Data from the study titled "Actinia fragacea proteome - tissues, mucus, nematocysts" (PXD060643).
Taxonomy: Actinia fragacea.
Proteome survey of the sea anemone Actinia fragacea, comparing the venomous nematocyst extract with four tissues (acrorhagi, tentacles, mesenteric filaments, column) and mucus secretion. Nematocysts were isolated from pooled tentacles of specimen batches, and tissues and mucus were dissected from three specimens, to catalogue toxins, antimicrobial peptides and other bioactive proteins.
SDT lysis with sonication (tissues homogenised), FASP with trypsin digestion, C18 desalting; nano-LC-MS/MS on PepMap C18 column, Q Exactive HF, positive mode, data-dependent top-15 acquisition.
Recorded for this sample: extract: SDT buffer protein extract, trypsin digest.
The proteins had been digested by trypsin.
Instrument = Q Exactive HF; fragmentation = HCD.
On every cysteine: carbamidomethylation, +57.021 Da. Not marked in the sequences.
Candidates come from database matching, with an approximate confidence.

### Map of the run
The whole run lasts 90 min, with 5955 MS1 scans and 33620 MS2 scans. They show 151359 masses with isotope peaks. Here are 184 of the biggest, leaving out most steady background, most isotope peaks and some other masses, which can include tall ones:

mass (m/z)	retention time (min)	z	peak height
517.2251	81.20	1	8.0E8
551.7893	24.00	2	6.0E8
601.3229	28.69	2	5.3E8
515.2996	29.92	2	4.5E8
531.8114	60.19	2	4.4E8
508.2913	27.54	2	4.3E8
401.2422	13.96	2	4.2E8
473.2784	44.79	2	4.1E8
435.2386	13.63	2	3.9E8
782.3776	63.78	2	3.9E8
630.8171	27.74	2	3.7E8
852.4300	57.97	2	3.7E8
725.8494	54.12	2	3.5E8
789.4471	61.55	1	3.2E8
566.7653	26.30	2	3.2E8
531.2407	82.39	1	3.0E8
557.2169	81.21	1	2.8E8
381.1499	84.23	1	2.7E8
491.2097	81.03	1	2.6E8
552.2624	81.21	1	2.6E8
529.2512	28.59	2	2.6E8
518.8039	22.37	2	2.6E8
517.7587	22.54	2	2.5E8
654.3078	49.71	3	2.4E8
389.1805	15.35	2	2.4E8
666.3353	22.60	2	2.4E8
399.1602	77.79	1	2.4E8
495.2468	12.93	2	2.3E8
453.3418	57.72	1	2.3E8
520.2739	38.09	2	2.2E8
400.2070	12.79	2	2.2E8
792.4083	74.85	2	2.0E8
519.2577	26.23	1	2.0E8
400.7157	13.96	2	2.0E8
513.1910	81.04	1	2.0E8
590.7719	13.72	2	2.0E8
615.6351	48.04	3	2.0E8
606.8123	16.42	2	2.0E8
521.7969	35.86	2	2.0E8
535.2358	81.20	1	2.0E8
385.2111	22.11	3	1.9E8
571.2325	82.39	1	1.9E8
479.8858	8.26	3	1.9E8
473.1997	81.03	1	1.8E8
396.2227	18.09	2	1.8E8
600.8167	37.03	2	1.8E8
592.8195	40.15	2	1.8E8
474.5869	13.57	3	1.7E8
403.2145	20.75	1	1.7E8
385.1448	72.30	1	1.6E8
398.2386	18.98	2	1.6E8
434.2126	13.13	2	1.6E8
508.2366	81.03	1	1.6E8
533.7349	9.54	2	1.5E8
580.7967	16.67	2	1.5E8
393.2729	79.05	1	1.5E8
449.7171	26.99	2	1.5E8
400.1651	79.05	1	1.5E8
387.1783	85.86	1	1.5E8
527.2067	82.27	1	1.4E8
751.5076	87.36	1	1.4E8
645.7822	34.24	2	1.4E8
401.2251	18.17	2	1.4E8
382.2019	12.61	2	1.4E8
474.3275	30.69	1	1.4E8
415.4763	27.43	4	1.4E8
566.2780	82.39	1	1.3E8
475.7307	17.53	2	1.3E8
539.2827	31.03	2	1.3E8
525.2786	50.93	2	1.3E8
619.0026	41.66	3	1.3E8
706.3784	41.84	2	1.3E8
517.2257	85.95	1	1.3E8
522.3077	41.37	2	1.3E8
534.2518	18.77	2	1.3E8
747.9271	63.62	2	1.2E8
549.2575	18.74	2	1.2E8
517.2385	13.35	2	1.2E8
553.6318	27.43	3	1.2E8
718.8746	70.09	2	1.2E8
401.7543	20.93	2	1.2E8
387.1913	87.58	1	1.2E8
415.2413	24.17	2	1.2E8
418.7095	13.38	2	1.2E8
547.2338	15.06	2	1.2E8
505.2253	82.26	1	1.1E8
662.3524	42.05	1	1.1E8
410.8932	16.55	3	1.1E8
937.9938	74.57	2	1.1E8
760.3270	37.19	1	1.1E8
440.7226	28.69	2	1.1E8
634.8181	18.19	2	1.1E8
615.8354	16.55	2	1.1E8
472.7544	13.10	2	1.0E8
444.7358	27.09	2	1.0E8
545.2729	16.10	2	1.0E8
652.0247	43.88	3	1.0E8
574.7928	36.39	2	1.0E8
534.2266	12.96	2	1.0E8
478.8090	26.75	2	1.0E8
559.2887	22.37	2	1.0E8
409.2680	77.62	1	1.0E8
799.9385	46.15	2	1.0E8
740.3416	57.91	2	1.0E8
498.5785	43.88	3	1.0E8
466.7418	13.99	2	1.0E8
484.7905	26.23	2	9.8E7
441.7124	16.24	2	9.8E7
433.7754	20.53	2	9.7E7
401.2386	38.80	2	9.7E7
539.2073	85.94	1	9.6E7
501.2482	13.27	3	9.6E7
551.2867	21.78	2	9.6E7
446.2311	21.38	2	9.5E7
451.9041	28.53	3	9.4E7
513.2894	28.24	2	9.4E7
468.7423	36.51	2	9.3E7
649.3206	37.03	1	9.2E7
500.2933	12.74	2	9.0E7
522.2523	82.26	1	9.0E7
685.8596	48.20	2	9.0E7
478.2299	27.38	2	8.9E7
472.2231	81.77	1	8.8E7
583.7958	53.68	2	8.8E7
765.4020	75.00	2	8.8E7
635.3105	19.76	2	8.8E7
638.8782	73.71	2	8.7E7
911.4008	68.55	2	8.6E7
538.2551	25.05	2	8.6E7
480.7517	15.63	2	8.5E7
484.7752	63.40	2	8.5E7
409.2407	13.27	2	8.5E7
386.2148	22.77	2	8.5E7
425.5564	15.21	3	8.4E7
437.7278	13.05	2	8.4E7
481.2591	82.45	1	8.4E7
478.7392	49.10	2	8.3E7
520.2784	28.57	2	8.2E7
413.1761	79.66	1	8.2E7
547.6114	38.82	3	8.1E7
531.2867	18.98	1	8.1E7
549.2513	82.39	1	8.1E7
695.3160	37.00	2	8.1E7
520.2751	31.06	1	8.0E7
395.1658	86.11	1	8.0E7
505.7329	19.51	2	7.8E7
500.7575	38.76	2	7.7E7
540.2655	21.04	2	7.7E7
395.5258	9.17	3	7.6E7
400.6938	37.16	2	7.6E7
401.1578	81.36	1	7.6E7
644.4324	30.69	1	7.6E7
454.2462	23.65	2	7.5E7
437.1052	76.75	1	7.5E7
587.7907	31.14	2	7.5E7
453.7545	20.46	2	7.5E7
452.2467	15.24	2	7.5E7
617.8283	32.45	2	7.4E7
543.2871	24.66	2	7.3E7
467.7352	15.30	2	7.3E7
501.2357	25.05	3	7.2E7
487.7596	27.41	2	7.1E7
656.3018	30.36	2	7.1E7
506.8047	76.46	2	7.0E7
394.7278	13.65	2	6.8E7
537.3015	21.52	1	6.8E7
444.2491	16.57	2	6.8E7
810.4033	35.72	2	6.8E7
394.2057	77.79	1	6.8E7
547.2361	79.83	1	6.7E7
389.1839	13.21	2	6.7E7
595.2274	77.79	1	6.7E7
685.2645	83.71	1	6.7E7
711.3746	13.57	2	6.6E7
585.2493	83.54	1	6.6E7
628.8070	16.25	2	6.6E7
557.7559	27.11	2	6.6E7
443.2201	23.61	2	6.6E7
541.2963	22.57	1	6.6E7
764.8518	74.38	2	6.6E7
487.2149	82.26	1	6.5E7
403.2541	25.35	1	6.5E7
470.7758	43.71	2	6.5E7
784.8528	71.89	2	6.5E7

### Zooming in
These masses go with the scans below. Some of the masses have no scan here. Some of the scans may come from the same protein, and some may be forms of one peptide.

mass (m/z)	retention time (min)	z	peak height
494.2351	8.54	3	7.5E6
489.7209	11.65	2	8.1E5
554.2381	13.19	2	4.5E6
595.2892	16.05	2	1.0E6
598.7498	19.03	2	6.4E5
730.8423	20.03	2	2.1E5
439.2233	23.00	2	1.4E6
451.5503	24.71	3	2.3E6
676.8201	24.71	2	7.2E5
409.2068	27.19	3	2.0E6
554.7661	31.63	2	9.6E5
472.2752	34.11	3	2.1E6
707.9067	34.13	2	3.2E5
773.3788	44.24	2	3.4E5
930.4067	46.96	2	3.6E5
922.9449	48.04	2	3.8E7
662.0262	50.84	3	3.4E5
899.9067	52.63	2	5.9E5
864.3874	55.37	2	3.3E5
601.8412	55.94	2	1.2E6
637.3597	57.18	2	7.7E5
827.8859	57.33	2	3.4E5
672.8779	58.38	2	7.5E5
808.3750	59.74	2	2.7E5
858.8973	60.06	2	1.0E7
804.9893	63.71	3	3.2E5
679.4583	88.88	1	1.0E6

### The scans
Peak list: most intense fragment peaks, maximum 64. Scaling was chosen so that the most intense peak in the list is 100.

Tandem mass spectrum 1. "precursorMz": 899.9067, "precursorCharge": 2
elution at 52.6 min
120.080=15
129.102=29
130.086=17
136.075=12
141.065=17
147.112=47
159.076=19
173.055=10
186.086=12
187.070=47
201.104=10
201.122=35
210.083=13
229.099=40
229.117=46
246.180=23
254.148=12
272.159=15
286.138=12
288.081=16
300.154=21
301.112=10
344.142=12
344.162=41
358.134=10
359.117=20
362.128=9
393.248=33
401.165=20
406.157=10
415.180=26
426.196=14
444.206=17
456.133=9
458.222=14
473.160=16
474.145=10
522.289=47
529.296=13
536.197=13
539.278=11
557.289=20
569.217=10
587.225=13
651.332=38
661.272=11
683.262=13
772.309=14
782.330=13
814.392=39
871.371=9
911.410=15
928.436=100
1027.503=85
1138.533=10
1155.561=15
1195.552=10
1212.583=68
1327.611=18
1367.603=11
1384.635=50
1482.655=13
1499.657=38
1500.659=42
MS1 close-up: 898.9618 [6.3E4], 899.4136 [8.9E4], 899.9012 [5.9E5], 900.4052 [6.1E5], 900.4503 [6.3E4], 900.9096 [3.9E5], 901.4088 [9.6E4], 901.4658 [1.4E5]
Labelled peaks: 147.112 [y1], 246.180 [y2], 393.248 [y3], 522.289 [y4], 651.332 [y5], 814.392 [y6], 928.436 [y7], 1027.503 [y8], 1155.561 [y9], 1212.583 [y10], 1327.611 [y11], 1384.635 [y12], 1499.657 [y13], 187.070 [b2], 300.154 [b3], 415.180 [b4], 587.225 [b6], 772.309 [b8], 871.371 [b9], 129.102 [y1-H2O], 130.086 [y1-NH3], 911.410 [y7-NH3], 1138.533 [y9-NH3], 1195.552 [y10-NH3], 1367.603 [y12-NH3], 569.217 [b6-H2O], 159.076 [a2], 272.159 [a3], 173.055 [internal DG], 186.086 [internal GQ], 201.122 [internal DI-CO], 229.117 [internal DI], 286.138 [internal IDG], 288.081 [internal DGD], 301.112 [internal DGQ], 344.142 [internal DID], 358.134 [internal GDGQ], 401.165 [internal DIDG], 406.157 [internal EEF], 536.197 [internal NYEE], 120.080 [imm. F], 136.075 [imm. Y], 1500.659 [y13 M+1]
Match: ADIDGDGQVNYEEFVK
Assignment confidence: 99%

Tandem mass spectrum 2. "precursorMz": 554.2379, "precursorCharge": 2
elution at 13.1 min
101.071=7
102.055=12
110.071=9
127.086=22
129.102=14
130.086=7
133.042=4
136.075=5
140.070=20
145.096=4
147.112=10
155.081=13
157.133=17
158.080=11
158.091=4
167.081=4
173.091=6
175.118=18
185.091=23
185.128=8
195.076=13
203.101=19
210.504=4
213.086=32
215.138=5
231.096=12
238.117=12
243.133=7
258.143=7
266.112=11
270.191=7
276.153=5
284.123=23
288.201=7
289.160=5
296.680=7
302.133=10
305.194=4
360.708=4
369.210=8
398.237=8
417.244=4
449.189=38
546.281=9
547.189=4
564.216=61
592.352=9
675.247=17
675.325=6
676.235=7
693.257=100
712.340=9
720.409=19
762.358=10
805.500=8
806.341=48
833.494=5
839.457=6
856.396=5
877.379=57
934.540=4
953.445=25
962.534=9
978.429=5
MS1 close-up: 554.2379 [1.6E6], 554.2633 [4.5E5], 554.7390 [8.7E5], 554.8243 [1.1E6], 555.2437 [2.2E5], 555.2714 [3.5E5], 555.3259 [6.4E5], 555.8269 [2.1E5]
Labelled peaks: 175.118 [y1], 288.201 [y2], 417.244 [y3], 546.281 [y4], 675.325 [y5], 762.358 [y6], 877.379 [y7], 978.429 [y8], 231.096 [b2], 158.091 [y1-NH3], 213.086 [b2-H2O], 102.055 [a1], 203.101 [a2]
Match: ETDSEEEIR
Assignment confidence: 90%
Further peaks fit a co-eluting peptide: RLPPQQIEK [z=2] - 147.112 [y1], 270.191 [b2], 276.153 [y2], 592.352 [b5], 720.409 [b6], 833.494 [b7], 839.457 [y7], 962.534 [b8]

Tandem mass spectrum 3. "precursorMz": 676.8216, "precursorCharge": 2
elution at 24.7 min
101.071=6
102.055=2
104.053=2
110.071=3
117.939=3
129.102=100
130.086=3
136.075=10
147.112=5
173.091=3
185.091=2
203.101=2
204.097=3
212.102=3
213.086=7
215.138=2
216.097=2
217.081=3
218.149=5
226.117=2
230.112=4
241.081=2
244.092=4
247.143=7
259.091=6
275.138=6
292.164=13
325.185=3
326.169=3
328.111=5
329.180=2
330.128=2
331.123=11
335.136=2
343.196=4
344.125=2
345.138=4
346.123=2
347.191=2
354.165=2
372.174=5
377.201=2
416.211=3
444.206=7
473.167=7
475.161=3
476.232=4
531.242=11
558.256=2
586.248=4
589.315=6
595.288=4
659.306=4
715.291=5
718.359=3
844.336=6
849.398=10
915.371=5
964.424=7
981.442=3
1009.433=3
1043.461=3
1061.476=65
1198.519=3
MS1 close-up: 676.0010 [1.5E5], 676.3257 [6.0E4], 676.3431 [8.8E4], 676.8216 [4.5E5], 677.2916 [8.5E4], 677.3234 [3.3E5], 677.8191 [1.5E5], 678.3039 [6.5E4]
Labelled peaks: 147.112 [y1], 218.149 [y2], 347.191 [y3], 476.232 [y4], 589.315 [y5], 718.359 [y6], 849.398 [y7], 964.424 [y8], 1061.476 [y9], 531.242 [y9++], 595.288 [y10++], 292.164 [b2], 129.102 [y1-H2O], 130.086 [y1-NH3], 329.180 [y3-H2O], 1043.461 [y9-H2O], 275.138 [b2-NH3], 330.128 [internal EEA], 344.125 [internal PDM], 354.165 [internal ELE-H2O], 372.174 [internal ELE], 473.167 [internal PDME], 586.248 [internal PDMEL], 715.291 [internal PDMELE], 102.055 [imm. E], 104.053 [imm. M], 136.075 [imm. Y]
Match: YKPDMELEEAK
Assignment confidence: 99%

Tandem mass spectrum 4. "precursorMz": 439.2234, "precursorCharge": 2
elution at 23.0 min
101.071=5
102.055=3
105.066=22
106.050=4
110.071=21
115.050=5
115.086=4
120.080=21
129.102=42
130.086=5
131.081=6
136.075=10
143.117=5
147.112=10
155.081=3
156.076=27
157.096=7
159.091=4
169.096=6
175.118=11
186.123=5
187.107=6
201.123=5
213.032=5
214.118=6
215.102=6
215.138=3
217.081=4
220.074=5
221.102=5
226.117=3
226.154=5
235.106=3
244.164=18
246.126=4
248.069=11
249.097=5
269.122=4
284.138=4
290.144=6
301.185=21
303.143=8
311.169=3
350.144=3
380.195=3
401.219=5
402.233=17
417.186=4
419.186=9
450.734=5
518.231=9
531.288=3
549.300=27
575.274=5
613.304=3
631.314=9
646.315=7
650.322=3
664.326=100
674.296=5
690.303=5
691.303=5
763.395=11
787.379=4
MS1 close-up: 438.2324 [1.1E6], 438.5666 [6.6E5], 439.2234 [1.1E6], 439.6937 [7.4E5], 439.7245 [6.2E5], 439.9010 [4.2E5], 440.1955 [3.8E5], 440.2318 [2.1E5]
Labelled peaks: 147.112 [y1], 244.164 [y2], 301.185 [y3], 402.233 [y4], 549.300 [y5], 664.326 [y6], 763.395 [y7], 115.050 [b2], 214.118 [b3], 129.102 [y1-H2O], 130.086 [y1-NH3], 226.154 [y2-H2O], 531.288 [y5-H2O], 646.315 [y6-H2O], 186.123 [a3], 155.081 [internal GP], 157.096 [internal GV], 187.107 [internal VD-CO], 215.102 [internal VD], 120.080 [imm. F]
Match: GGVDFTGPK
Assignment confidence: 99%

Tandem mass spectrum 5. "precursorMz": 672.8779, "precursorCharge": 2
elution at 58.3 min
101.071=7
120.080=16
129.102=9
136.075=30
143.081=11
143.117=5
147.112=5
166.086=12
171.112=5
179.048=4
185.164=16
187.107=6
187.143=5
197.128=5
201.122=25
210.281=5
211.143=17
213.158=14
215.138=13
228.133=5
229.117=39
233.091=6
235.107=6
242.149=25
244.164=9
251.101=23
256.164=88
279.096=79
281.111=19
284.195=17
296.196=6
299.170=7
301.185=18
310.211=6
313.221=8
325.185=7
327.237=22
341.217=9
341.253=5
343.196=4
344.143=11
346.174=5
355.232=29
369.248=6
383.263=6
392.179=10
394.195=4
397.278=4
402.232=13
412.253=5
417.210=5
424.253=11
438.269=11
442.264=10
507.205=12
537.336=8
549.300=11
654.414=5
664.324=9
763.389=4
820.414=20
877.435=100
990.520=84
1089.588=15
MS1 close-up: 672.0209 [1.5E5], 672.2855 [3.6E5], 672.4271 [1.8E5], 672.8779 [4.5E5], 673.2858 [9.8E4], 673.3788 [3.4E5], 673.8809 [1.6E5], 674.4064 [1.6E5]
Against scan 4, this peptide measures about 467.31 Da heavier. Shared peaks include that scan's y1, y2, y3, y4, y5, y6 and y7.
Labelled peaks: 147.112 [y1], 244.164 [y2], 301.185 [y3], 402.232 [y4], 549.300 [y5], 664.324 [y6], 763.389 [y7], 820.414 [y8], 877.435 [y9], 990.520 [y10], 1089.588 [y11], 143.081 [b2], 256.164 [b3], 355.232 [b4], 129.102 [y1-H2O], 327.237 [a4], 143.117 [internal LG-CO], 171.112 [internal LG], 185.164 [internal LV-CO], 213.158 [internal LV], 228.133 [internal LGG], 284.195 [internal ALV], 383.263 [internal LVLG], 397.278 [internal ALVL], 120.080 [imm. F]
Match: AALVLGGVDFTGPK
Assignment confidence: 99%

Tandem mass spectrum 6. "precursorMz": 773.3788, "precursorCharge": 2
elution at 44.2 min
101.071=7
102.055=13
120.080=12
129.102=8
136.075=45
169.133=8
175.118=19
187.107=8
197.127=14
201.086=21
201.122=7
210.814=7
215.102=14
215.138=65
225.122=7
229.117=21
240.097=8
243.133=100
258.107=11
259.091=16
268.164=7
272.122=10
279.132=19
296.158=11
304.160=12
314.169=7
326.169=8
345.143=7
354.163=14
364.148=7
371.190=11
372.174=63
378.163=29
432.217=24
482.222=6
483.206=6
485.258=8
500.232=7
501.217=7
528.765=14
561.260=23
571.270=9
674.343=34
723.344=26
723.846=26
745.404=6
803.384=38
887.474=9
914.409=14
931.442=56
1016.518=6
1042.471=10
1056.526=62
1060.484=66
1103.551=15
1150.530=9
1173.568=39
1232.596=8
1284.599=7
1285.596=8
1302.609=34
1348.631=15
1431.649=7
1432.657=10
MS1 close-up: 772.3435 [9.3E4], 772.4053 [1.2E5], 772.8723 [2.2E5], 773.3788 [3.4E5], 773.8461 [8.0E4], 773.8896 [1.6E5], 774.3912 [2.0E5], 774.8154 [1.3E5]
Labelled peaks: 175.118 [y1], 304.160 [y2], 432.217 [y3], 561.260 [y4], 674.343 [y5], 803.384 [y6], 931.442 [y7], 1060.484 [y8], 1173.568 [y9], 1302.609 [y10], 1431.649 [y11], 243.133 [b2], 372.174 [b3], 485.258 [b4], 914.409 [y7-NH3], 1042.471 [y8-H2O], 1284.599 [y10-H2O], 225.122 [b2-H2O], 354.163 [b3-H2O], 215.138 [a2], 240.097 [internal EQ-H2O], 258.107 [internal EQ], 259.091 [internal EE], 371.190 [internal LEQ], 500.232 [internal ELEQ], 501.217 [internal EELE], 101.071 [imm. Q], 102.055 [imm. E], 1285.596 [y10-H2O M+1], 1432.657 [y11 M+1]
Match: IEELEQELEQER picked at isotope +1
Assignment confidence: 90%

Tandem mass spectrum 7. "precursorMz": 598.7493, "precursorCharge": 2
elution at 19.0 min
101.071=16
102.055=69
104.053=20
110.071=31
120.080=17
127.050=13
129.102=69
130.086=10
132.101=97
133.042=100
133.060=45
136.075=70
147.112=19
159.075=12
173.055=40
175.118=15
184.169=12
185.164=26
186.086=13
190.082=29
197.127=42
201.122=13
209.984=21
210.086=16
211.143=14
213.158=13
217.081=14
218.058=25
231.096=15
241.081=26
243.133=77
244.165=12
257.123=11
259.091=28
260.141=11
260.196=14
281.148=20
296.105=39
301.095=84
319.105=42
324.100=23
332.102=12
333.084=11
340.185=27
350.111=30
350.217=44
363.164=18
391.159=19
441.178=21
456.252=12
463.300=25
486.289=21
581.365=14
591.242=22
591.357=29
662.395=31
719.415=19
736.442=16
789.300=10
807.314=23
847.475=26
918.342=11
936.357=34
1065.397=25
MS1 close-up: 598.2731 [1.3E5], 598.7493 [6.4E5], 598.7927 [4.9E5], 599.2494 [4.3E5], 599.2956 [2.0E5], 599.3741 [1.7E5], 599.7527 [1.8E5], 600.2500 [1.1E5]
Labelled peaks: 132.101 [y1], 260.141 [b2], 591.242 [b5], 807.314 [b7], 936.357 [b8], 1065.397 [b9], 243.133 [y2-H2O], 789.300 [b7-H2O], 918.342 [b8-H2O], 102.055 [imm. E], 104.053 [imm. M]
Match: MKDTDSEEEI
Assignment confidence: 99%

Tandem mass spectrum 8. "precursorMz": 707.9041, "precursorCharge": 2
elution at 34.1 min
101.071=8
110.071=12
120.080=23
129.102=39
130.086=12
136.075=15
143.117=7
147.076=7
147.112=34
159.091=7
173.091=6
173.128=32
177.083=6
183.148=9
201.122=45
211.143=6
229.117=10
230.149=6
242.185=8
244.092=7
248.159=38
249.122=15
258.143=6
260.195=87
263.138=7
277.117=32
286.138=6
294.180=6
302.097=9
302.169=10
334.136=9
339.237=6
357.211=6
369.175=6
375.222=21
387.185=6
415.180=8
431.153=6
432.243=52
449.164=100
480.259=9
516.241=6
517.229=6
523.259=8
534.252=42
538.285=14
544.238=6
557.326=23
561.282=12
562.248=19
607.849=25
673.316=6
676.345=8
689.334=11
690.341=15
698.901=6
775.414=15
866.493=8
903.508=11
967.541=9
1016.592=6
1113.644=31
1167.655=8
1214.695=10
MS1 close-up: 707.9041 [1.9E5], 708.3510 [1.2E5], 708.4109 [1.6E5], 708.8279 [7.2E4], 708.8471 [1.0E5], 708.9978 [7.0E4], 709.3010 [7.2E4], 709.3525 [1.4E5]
Labelled peaks: 147.112 [y1], 248.159 [y2], 676.345 [y6], 775.414 [y7], 903.508 [y8], 1016.592 [y9], 1113.644 [y10], 557.326 [y10++], 1214.695 [y11], 607.849 [y11++], 201.122 [b2], 302.169 [b3], 1167.655 [b11], 129.102 [y1-H2O], 130.086 [y1-NH3], 230.149 [y2-H2O], 173.128 [a2], 698.901 [parent-H2O++], 339.237 [internal PIK]
Match: TVTPIKVDVVDTK
Assignment confidence: 90%

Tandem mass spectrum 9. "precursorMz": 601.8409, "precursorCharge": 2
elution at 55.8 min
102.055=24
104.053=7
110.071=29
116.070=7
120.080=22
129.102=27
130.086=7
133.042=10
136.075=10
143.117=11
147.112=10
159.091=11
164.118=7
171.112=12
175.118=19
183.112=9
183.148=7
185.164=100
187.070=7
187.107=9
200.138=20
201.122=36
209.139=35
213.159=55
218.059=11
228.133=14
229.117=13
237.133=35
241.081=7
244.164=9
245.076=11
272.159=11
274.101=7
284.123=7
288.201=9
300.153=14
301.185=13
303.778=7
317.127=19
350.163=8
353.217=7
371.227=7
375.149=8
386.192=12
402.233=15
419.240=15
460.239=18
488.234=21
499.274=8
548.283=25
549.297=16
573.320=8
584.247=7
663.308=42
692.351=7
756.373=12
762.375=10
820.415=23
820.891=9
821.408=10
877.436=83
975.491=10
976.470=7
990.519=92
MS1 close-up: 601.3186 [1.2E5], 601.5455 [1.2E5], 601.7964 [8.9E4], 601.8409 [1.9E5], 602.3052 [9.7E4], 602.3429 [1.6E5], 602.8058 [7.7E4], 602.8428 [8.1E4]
Relative to scan 5, the neutral mass is about 142.07 Da lighter. The peaks in common include that scan's y1, y2, y3, y4, y5, y8, y9 and y10. Shifted by that mass: scan 5's b4 to 213.159 (b2 here).
Labelled peaks: 147.112 [y1], 244.164 [y2], 301.185 [y3], 402.233 [y4], 549.297 [y5], 820.415 [y8], 877.436 [y9], 990.519 [y10], 213.159 [b2], 129.102 [y1-H2O], 130.086 [y1-NH3], 185.164 [a2], 228.133 [internal LGG], 120.080 [imm. F]
Match: LVLGGVDFTGPK
Assignment confidence: 99%

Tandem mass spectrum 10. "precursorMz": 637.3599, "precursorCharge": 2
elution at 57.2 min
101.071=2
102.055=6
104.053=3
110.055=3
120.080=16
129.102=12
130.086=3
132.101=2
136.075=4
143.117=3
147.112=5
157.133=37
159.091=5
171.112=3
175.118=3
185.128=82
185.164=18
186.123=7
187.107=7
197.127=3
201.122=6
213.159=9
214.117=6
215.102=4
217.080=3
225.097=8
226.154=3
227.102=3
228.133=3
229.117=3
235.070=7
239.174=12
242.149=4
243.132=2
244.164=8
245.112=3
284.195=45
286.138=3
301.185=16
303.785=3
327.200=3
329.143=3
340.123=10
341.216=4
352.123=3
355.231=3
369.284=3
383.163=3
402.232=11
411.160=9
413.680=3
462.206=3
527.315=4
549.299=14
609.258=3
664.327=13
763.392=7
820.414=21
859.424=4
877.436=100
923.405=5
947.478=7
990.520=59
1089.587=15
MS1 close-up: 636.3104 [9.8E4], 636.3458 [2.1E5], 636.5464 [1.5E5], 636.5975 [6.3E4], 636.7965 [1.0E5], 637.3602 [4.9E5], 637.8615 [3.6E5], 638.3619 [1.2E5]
Against scan 5, this peptide measures about 71.04 Da lighter. Recurring here: scan 5's y4, y5, y6, y7, y8, y9, y10 and y11. Moved by the same mass: that scan's b3 to 185.128 (b2 here), b4 to 284.195 (b3 here).
Labelled peaks: 147.112 [y1], 244.164 [y2], 301.185 [y3], 402.232 [y4], 549.299 [y5], 664.327 [y6], 763.392 [y7], 820.414 [y8], 877.436 [y9], 990.520 [y10], 1089.587 [y11], 185.128 [b2], 284.195 [b3], 129.102 [y1-H2O], 130.086 [y1-NH3], 226.154 [y2-H2O], 859.424 [y9-H2O], 157.133 [a2], 143.117 [internal LG-CO], 171.112 [internal LG], 185.164 [internal LV-CO], 187.107 [internal VD-CO], 213.159 [internal LV], 214.117 [internal GGV], 215.102 [internal VD], 228.133 [internal LGG], 327.200 [internal VLGG], 329.143 [internal GGVD], 120.080 [imm. F]
Match: ALVLGGVDFTGPK
Assignment confidence: 99%

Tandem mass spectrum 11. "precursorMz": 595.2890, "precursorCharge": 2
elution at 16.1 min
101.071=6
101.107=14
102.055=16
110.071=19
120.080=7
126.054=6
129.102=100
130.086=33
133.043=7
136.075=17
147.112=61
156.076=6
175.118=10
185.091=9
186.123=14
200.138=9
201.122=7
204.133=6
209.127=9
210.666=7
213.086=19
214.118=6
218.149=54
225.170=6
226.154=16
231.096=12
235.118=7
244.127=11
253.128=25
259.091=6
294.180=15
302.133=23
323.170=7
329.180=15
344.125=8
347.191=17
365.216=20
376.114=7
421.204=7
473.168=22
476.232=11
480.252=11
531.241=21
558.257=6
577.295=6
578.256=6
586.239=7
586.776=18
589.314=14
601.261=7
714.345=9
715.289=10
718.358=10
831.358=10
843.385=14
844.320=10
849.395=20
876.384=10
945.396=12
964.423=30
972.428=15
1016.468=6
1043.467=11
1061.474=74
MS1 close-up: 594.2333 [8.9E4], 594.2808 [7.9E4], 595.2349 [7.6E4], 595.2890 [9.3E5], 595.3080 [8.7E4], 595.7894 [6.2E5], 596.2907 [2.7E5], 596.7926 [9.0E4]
Compared with scan 3, the neutral mass is about 163.07 Da lighter. The peaks in common include scan 3's y3, y4, y5, y6, y7, y8, y9 and y9++.
Labelled peaks: 147.112 [y1], 218.149 [y2], 347.191 [y3], 476.232 [y4], 589.314 [y5], 718.358 [y6], 849.395 [y7], 964.423 [y8], 1061.474 [y9], 531.241 [y9++], 226.154 [b2], 601.261 [b5], 714.345 [b6], 843.385 [b7], 972.428 [b8], 1043.467 [b9], 129.102 [y1-H2O], 130.086 [y1-NH3], 200.138 [y2-H2O], 201.122 [y2-NH3], 329.180 [y3-H2O], 209.127 [b2-NH3], 323.170 [b3-H2O], 101.107 [a1], 586.776 [parent-NH3++], 185.091 [internal PD-CO], 213.086 [internal PD], 231.096 [internal EE-CO], 259.091 [internal EE], 344.125 [internal PDM], 376.114 [internal DME], 473.168 [internal PDME], 715.289 [internal PDMELE], 102.055 [imm. E]
Match: KPDMELEEAK
Assignment confidence: 99%

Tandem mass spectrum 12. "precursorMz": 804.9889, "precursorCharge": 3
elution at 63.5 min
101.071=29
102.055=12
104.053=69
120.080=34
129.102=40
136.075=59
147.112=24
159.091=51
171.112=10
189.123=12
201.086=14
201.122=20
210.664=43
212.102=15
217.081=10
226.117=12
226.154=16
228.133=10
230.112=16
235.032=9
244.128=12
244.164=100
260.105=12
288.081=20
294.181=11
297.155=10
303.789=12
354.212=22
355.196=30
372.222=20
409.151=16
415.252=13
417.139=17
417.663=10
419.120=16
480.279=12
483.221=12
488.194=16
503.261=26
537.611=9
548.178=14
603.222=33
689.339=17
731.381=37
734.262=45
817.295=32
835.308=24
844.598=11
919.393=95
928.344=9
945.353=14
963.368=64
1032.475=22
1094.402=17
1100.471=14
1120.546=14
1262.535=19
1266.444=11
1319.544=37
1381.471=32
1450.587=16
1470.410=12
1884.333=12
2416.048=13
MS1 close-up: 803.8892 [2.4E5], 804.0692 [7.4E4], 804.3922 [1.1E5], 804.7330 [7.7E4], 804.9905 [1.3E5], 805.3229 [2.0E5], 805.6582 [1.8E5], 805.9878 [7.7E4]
Labelled peaks: 147.112 [y1], 244.164 [y2], 372.222 [y3], 503.261 [y4], 689.339 [y5], 919.393 [y7], 1032.475 [y8], 1262.535 [y10], 1319.544 [y11], 1450.587 [y12], 244.128 [b2], 488.194 [b4], 603.222 [b5], 734.262 [b6], 835.308 [b7], 963.368 [b8], 1094.402 [b9], 1266.444 [b11], 1381.471 [b12], 129.102 [y1-H2O], 226.154 [y2-H2O], 354.212 [y3-H2O], 355.196 [y3-NH3], 226.117 [b2-H2O], 817.295 [b7-H2O], 409.151 [b7-H2O++], 945.353 [b8-H2O], 212.102 [internal TQ-H2O], 230.112 [internal TQ], 260.105 [internal QM], 288.081 [internal GDD], 417.139 [internal DDW], 419.120 [internal MGDD], 548.178 [internal DDWM], 101.071 [imm. Q], 102.055 [imm. E], 104.053 [imm. M], 159.091 [imm. W]
Match: KDEDDMTQMGDDIDDWMQPK
Assignment confidence: 99%

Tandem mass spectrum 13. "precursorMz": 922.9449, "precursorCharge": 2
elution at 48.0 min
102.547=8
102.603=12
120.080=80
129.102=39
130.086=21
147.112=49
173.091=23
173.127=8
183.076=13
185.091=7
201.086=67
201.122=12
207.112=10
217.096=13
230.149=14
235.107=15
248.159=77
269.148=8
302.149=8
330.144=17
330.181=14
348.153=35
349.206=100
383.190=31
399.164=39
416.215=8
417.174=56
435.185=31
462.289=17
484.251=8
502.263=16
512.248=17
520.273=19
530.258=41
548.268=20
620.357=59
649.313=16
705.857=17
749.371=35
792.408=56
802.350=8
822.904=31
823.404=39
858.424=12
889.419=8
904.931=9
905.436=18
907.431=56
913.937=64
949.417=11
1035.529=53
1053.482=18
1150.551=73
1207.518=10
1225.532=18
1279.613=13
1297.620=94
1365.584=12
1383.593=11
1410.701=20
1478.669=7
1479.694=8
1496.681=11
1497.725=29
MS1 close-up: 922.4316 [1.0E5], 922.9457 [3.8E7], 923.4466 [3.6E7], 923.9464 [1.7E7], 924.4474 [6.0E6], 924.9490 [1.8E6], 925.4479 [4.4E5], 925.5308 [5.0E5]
Labelled peaks: 147.112 [y1], 248.159 [y2], 349.206 [y3], 462.289 [y4], 620.357 [y6], 792.408 [y8], 907.431 [y9], 1035.529 [y10], 1150.551 [y11], 1297.620 [y12], 649.313 [y12++], 1410.701 [y13], 705.857 [y13++], 1497.725 [y14], 749.371 [y14++], 822.904 [y15++], 858.424 [y16++], 201.086 [b2], 348.153 [b3], 435.185 [b4], 548.268 [b5], 1053.482 [b9], 1225.532 [b11], 1383.593 [b13], 1496.681 [b14], 129.102 [y1-H2O], 130.086 [y1-NH3], 230.149 [y2-H2O], 889.419 [y9-H2O], 1279.613 [y12-H2O], 183.076 [b2-H2O], 330.144 [b3-H2O], 417.174 [b4-H2O], 530.258 [b5-H2O], 1207.518 [b11-H2O], 1365.584 [b13-H2O], 1478.669 [b14-H2O], 173.091 [a2], 520.273 [a5], 913.937 [parent-H2O++], 173.127 [internal SL-CO], 201.122 [internal SL], 207.112 [internal FS-CO], 217.096 [internal FS-H2O], 235.107 [internal FS], 120.080 [imm. F], 823.404 [y15++ M+1]
Match: EAFSLFDKDGDGTITTK
Assignment confidence: 99%

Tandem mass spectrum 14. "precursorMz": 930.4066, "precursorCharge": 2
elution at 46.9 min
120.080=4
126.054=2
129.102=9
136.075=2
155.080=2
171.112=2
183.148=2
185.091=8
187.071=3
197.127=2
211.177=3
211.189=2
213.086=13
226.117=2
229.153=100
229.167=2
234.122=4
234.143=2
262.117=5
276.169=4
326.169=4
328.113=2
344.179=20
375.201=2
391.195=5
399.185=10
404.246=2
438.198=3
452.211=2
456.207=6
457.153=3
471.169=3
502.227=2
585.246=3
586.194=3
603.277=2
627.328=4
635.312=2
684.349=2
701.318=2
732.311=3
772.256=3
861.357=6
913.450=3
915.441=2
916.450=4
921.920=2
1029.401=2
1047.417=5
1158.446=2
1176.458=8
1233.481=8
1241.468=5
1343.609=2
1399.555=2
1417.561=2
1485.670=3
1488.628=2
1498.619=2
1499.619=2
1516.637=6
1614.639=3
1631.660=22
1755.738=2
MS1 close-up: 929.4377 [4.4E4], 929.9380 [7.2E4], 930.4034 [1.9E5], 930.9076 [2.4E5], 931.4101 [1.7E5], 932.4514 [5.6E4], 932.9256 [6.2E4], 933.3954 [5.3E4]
Labelled peaks: 229.153 [y2], 344.179 [y3], 627.328 [y6], 684.349 [y7], 276.169 [b2], 391.195 [b3], 603.277 [b5], 732.311 [b6], 861.357 [b7], 1047.417 [b9], 1176.458 [b10], 1233.481 [b11], 1417.561 [b13], 1516.637 [b14], 1631.660 [b15], 326.169 [y3-H2O], 1029.401 [b9-H2O], 1158.446 [b10-H2O], 1399.555 [b13-H2O], 1498.619 [b14-H2O], 1499.619 [b14-NH3], 1614.639 [b15-NH3], 1488.628 [a14], 155.080 [internal GP], 185.091 [internal PS], 187.071 [internal EG], 213.086 [internal DP], 328.113 [internal DPD], 399.185 [internal PSVD], 456.207 [internal KDPD], 457.153 [internal DPDE], 471.169 [internal PDEE], 120.080 [imm. F]
Match: FKDPDEEGEEGPSVDPL
Assignment confidence: 99%

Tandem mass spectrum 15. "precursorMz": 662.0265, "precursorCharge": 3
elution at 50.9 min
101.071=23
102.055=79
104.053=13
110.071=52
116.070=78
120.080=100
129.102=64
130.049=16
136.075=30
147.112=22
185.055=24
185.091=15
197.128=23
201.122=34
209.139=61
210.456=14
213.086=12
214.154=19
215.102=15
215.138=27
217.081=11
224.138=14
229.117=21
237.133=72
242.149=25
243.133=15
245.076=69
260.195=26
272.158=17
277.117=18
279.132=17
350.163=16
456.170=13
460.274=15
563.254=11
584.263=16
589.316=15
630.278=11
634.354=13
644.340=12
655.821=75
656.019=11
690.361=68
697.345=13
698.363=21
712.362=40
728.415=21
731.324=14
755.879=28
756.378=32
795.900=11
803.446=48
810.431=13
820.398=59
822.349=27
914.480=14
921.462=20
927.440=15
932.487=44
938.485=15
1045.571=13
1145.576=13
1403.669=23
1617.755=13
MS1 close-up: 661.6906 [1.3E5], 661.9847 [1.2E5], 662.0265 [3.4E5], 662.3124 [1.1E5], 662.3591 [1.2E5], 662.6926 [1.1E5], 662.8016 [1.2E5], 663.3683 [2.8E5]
Labelled peaks: 147.112 [y1], 260.195 [y2], 460.274 [y4], 589.316 [y5], 690.361 [y6], 803.446 [y7], 932.487 [y8], 1045.571 [y9], 1403.669 [y12], 242.149 [b2], 810.431 [b7], 938.485 [b8], 129.102 [y1-H2O], 914.480 [y8-H2O], 224.138 [b2-H2O], 921.462 [b8-NH3], 101.071 [a1], 214.154 [a2], 656.019 [parent-NH3+++], 456.170 [internal PDDQ], 102.055 [imm. E]
Match: QLIKPDDQLELTEAELK picked at isotope +1
Assignment confidence: 99%

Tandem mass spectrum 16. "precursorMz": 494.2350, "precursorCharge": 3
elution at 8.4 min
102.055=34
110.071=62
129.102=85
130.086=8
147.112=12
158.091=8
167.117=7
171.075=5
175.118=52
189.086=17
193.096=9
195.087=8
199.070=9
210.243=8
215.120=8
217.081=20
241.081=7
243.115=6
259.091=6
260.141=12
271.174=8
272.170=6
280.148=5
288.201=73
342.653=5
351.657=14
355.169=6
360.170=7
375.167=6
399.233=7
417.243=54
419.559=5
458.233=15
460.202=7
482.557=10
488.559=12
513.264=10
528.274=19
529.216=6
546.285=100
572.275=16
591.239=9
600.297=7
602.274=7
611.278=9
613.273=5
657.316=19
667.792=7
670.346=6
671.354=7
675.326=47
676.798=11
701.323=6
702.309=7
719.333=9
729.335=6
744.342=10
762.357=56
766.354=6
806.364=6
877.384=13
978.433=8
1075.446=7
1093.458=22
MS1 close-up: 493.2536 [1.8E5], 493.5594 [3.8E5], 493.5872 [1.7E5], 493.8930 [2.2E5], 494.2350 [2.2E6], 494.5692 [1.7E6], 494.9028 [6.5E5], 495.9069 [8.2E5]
Labelled peaks: 175.118 [y1], 288.201 [y2], 417.243 [y3], 546.285 [y4], 675.326 [y5], 762.357 [y6], 877.384 [y7], 978.433 [y8], 1093.458 [y9], 611.278 [y10++], 676.798 [y11++], 260.141 [b2], 719.333 [b6], 360.170 [b6++], 806.364 [b7], 158.091 [y1-NH3], 271.174 [y2-NH3], 399.233 [y3-H2O], 528.274 [y4-H2O], 657.316 [y5-H2O], 744.342 [y6-H2O], 1075.446 [y9-H2O], 602.274 [y10-H2O++], 667.792 [y11-H2O++], 243.115 [b2-NH3], 701.323 [b6-H2O], 702.309 [b6-NH3], 351.657 [b6-NH3++], 488.559 [parent-NH3+++], 189.086 [internal DT-CO], 199.070 [internal DT-H2O], 217.081 [internal DT], 241.081 [internal EE-H2O], 259.091 [internal EE], 375.167 [internal MKD], 460.202 [internal KDTD], 102.055 [imm. E]
Match: KMKDTDSEEEIR
Assignment confidence: 99%

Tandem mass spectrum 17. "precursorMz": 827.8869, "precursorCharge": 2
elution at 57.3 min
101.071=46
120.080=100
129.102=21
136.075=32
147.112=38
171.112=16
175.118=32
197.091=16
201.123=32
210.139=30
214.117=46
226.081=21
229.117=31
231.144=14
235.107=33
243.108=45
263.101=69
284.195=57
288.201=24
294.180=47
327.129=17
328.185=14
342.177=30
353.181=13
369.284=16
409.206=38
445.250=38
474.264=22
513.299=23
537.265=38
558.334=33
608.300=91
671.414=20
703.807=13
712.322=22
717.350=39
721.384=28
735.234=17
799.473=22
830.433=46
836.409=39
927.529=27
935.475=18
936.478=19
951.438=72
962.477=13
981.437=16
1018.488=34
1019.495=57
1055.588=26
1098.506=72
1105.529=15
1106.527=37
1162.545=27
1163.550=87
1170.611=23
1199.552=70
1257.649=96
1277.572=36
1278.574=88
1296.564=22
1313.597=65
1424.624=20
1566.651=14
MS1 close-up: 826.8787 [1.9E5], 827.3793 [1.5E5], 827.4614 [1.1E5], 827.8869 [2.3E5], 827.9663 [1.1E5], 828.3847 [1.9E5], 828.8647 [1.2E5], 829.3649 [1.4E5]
Labelled peaks: 147.112 [y1], 294.180 [y2], 409.206 [y3], 537.265 [y4], 608.300 [y5], 721.384 [y6], 836.409 [y7], 951.438 [y8], 1098.506 [y9], 1199.552 [y10], 1313.597 [y11], 214.117 [b2], 342.177 [b3], 129.102 [y1-H2O], 1296.564 [y11-NH3], 1424.624 [y12-NH3], 712.322 [y12-H2O++], 197.091 [b2-NH3], 101.071 [imm. Q], 120.080 [imm. F]
Match: VNQNTFDDIAQDFK
Assignment confidence: 99%

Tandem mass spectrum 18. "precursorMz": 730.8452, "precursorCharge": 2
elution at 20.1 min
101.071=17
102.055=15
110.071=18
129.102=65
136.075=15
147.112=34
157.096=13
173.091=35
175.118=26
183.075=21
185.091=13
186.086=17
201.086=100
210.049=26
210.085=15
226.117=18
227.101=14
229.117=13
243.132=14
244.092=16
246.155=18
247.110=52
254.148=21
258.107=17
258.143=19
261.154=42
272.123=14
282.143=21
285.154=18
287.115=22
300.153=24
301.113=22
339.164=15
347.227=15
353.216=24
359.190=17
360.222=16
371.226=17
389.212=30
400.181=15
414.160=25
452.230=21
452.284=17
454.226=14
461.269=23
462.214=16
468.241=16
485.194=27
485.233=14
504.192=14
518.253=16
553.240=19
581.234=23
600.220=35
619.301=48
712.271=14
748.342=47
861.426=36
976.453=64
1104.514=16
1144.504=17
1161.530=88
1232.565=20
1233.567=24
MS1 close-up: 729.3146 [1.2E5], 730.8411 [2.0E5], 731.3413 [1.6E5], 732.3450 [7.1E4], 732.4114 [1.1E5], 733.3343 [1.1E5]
Labelled peaks: 147.112 [y1], 389.212 [y3], 518.253 [y4], 619.301 [y5], 748.342 [y6], 861.426 [y7], 976.453 [y8], 1104.514 [y9], 1161.530 [y10], 201.086 [b2], 300.153 [b3], 485.233 [b5], 129.102 [y1-H2O], 258.143 [y2-NH3], 1144.504 [y10-NH3], 183.075 [b2-H2O], 282.143 [b3-H2O], 339.164 [b4-H2O], 102.055 [a1], 173.091 [a2], 157.096 [internal VG], 186.086 [internal GQ], 229.117 [internal DL], 243.132 [internal LE], 244.092 [internal QD], 285.154 [internal VGQ], 301.113 [internal GQD], 400.181 [internal VGQD], 101.071 [imm. Q]
Match: EAVGQDLETENQK
Assignment confidence: 99%

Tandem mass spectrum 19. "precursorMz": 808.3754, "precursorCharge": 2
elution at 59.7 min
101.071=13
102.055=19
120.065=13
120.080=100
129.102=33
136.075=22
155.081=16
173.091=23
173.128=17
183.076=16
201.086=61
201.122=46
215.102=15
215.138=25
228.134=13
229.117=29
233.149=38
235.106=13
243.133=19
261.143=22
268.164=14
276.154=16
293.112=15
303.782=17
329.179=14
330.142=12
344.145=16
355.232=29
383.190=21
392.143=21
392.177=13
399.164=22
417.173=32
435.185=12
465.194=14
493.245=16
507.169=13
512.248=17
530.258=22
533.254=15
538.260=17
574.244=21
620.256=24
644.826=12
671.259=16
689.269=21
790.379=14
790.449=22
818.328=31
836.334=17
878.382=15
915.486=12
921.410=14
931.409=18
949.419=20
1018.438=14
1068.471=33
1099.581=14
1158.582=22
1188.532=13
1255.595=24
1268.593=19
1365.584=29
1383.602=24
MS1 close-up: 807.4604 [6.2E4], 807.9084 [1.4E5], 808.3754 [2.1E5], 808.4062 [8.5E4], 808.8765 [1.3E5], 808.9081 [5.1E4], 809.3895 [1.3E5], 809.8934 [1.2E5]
Compared with scan 13, the neutral mass is about 229.14 Da lighter. The peaks in common include scan 13's b2, b4 and b13. Moved by the same mass: scan 13's y3 to 120.065 (y1 here), y4 to 233.149 (y2 here), y11 to 921.410 (y9 here), y12 to 1068.471 (y10 here), y14 to 1268.593 (y12 here).
Labelled peaks: 120.065 [y1], 233.149 [y2], 921.410 [y9], 1068.471 [y10], 1268.593 [y12], 201.086 [b2], 435.185 [b4], 1383.602 [b13], 215.138 [y2-H2O], 183.076 [b2-H2O], 330.142 [b3-H2O], 417.173 [b4-H2O], 530.258 [b5-H2O], 1365.584 [b13-H2O], 102.055 [a1], 173.091 [a2], 120.080 [imm. F]
Match: EAFSLFDKDGDGTIT
Assignment confidence: 99%

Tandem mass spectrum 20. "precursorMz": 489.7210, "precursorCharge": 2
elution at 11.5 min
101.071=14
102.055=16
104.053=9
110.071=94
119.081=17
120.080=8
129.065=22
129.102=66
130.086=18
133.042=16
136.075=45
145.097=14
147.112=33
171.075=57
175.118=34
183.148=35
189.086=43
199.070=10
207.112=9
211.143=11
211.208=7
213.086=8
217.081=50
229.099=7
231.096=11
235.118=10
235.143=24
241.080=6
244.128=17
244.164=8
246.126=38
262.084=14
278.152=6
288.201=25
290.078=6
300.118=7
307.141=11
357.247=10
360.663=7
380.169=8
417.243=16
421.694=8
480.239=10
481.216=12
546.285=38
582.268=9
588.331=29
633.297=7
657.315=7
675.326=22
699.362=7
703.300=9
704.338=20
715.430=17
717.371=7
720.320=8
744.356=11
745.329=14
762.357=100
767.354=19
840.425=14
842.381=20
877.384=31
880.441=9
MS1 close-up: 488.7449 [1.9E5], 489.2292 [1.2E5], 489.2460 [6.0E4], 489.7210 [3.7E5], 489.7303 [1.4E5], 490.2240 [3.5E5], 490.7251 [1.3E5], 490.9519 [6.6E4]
Against scan 2, this peptide measures about 129.03 Da lighter. The peaks in common include scan 2's y1, y2, y3, y4, y5, y6 and y7.
Labelled peaks: 175.118 [y1], 288.201 [y2], 417.243 [y3], 546.285 [y4], 675.326 [y5], 762.357 [y6], 877.384 [y7], 217.081 [b2], 657.315 [y5-H2O], 745.329 [y6-NH3], 199.070 [b2-H2O], 189.086 [a2], 102.055 [imm. E]
Match: TDSEEEIR
Assignment confidence: 99%

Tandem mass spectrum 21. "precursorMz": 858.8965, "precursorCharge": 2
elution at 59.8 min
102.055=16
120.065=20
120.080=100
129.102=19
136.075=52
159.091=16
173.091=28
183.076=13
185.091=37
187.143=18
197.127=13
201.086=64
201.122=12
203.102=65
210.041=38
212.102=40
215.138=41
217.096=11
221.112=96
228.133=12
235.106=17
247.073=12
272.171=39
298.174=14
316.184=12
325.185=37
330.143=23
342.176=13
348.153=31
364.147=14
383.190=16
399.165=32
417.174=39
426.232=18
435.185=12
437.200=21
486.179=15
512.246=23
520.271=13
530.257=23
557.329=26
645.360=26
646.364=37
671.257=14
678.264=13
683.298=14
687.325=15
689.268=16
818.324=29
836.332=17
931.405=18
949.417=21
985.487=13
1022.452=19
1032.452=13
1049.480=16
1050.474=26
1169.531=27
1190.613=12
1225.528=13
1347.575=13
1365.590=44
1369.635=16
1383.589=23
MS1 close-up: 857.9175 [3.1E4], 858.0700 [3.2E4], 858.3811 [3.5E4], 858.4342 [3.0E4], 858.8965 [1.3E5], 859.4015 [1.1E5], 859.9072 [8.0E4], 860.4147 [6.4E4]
Against scan 19, the neutral mass is about 101.04 Da heavier. Recurring here: that scan's b2, b4, b13 and y1. Shifted by that mass: scan 19's y9 to 1022.452 (y10 here), y10 to 1169.531 (y11 here), y12 to 1369.635 (y13 here).
Labelled peaks: 120.065 [y1], 221.112 [y2], 1022.452 [y10], 1169.531 [y11], 1369.635 [y13], 201.086 [b2], 348.153 [b3], 435.185 [b4], 1225.528 [b11], 1383.589 [b13], 203.102 [y2-H2O], 316.184 [y3-H2O], 183.076 [b2-H2O], 330.143 [b3-H2O], 417.174 [b4-H2O], 530.257 [b5-H2O], 1365.590 [b13-H2O], 683.298 [b13-H2O++], 102.055 [a1], 173.091 [a2], 187.143 [internal TI-CO], 197.127 [internal TI-H2O], 201.122 [internal SL], 215.138 [internal TI], 217.096 [internal FS-H2O], 235.106 [internal FS], 120.080 [imm. F]
Match: EAFSLFDKDGDGTITT
Assignment confidence: 99%

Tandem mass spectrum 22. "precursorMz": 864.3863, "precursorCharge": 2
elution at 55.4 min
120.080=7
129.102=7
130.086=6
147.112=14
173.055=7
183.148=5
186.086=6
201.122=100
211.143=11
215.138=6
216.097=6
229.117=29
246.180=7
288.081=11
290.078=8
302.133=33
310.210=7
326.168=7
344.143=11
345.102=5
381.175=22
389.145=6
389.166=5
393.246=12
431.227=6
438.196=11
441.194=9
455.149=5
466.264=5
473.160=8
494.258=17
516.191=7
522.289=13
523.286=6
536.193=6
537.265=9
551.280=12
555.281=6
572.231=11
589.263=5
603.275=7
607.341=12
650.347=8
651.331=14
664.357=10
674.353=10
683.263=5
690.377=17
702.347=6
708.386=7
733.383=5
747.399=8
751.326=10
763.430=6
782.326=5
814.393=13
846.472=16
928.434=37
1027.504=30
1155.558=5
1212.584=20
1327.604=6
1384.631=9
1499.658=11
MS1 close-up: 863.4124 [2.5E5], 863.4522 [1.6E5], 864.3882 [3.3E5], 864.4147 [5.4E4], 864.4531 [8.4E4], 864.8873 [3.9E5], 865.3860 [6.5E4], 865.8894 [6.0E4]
Against scan 1, this peptide measures about 71.04 Da lighter. Recurring here: scan 1's y6, y7, y8, y9, y10, y11, y12 and y13. Shifted by that mass: scan 1's b3 to 229.117 (b2 here), b4 to 344.143 (b3 here), b6 to 516.191 (b5 here).
Labelled peaks: 147.112 [y1], 246.180 [y2], 393.246 [y3], 522.289 [y4], 651.331 [y5], 814.393 [y6], 928.434 [y7], 1027.504 [y8], 1155.558 [y9], 1212.584 [y10], 1327.604 [y11], 1384.631 [y12], 1499.658 [y13], 229.117 [b2], 344.143 [b3], 516.191 [b5], 129.102 [y1-H2O], 130.086 [y1-NH3], 683.263 [b7-H2O], 782.326 [b8-H2O], 201.122 [a2], 173.055 [internal DG], 186.086 [internal GQ], 288.081 [internal DGD], 345.102 [internal DGDG], 536.193 [internal NYEE], 120.080 [imm. F]
Match: DIDGDGQVNYEEFVK
Assignment confidence: 99%

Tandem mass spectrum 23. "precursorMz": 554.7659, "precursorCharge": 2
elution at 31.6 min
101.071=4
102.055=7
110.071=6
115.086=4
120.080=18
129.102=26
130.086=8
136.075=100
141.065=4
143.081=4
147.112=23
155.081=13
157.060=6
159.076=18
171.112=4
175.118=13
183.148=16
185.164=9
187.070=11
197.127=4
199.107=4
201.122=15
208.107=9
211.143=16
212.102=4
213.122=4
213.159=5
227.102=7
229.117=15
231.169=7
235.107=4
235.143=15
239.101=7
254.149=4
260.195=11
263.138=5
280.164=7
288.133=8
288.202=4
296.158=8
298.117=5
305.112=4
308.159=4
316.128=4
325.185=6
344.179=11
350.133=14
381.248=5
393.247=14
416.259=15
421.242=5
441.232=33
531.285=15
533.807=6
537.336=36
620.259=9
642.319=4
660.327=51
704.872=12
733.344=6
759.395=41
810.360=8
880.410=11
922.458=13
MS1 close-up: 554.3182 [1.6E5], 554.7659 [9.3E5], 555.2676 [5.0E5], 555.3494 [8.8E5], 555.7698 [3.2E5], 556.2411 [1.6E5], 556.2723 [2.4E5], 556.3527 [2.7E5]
Labelled peaks: 175.118 [y1], 416.259 [y3], 531.285 [y4], 660.327 [y5], 759.395 [y6], 922.458 [y7], 187.070 [b2], 350.133 [b3], 642.319 [y5-H2O], 159.076 [a2], 101.071 [imm. Q], 102.055 [imm. E], 136.075 [imm. Y]
Match: DAYVEDLQR
Assignment confidence: 99%

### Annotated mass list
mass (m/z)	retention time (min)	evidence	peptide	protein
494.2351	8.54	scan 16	KMKDTDSEEEIR	Calmodulin-like protein 12 (A0A6P8J6M5)
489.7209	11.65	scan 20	TDSEEEIR	Calmodulin-like protein 12 (A0A6P8J6M5)
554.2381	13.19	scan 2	ETDSEEEIR	Calmodulin-like protein 12 (A0A6P8J6M5)
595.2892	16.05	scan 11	KPDMELEEAK	Proteasome subunit beta (A0A6P8I530)
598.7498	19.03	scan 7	MKDTDSEEEI	Calmodulin-like protein 12 (A0A6P8J6M5)
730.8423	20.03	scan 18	EAVGQDLETENQK	Golgin subfamily A member 6-like protein 22 (A0A6P8HW00)
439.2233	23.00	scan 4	GGVDFTGPK	Proteasome subunit beta (A0A6P8I530)
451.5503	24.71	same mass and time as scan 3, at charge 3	YKPDMELEEAK	Proteasome subunit beta (A0A6P8I530)
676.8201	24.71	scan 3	YKPDMELEEAK	Proteasome subunit beta (A0A6P8I530)
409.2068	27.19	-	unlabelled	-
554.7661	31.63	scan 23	DAYVEDLQR	Dynein intermediate chain 2, ciliary-like (A0A6P8HB73)
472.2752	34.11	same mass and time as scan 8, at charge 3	TVTPIKVDVVDTK	Proteasome subunit beta (A0A6P8I530)
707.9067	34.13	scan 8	TVTPIKVDVVDTK	Proteasome subunit beta (A0A6P8I530)
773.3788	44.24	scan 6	IEELEQELEQER picked at isotope +1	Myosin heavy chain, striated muscle-like isoform X1 (A0A6P8IE54)
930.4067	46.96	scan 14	FKDPDEEGEEGPSVDPL	Protein phosphatase inhibitor 2-like (A0A6P8I0D8)
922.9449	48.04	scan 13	EAFSLFDKDGDGTITTK	Calmodulin-like protein 12 (A0A6P8J6M5)
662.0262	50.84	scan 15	QLIKPDDQLELTEAELK picked at isotope +1	Dynein intermediate chain 2, ciliary-like (A0A6P8HB73)
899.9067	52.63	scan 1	ADIDGDGQVNYEEFVK	Calmodulin-like protein 12 (A0A6P8J6M5)
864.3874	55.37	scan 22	DIDGDGQVNYEEFVK	Calmodulin-like protein 12 (A0A6P8J6M5)
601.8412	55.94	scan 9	LVLGGVDFTGPK	Proteasome subunit beta (A0A6P8I530)
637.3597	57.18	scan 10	ALVLGGVDFTGPK	Proteasome subunit beta (A0A6P8I530)
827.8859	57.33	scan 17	VNQNTFDDIAQDFK	Dynein intermediate chain 2, ciliary-like (A0A6P8HB73)
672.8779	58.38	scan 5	AALVLGGVDFTGPK	Proteasome subunit beta (A0A6P8I530)
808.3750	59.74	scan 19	EAFSLFDKDGDGTIT	Calmodulin-like protein 12 (A0A6P8J6M5)
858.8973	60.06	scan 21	EAFSLFDKDGDGTITT	Calmodulin-like protein 12 (A0A6P8J6M5)
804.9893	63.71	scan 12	KDEDDMTQMGDDIDDWMQPK	Dynein intermediate chain 2, ciliary-like (A0A6P8HB73)
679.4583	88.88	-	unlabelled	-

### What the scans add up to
- Scans 1, 2, 7, 13, 16, 19, 20, 21 and 22: 9 peptides of Calmodulin-like protein 12 (LOC116309061, A0A6P8J6M5, Actinia tenebrosa). These scans cover residues 15-31, 220-228, 374-385 and 427-442 of its 447 residues.
- Scans 3, 4, 5, 8, 9, 10 and 11: 7 peptides of Proteasome subunit beta (LOC116296187, A0A6P8I530, Actinia tenebrosa). These scans cover residues 138-151, 184-194 and 257-269 of its 279 residues.
- Scans 12, 15, 17 and 23: 4 peptides of Dynein intermediate chain 2, ciliary-like (LOC116287389, A0A6P8HB73, Actinia tenebrosa). These scans cover residues 38-74, 227-235 and 284-297 of its 691 residues.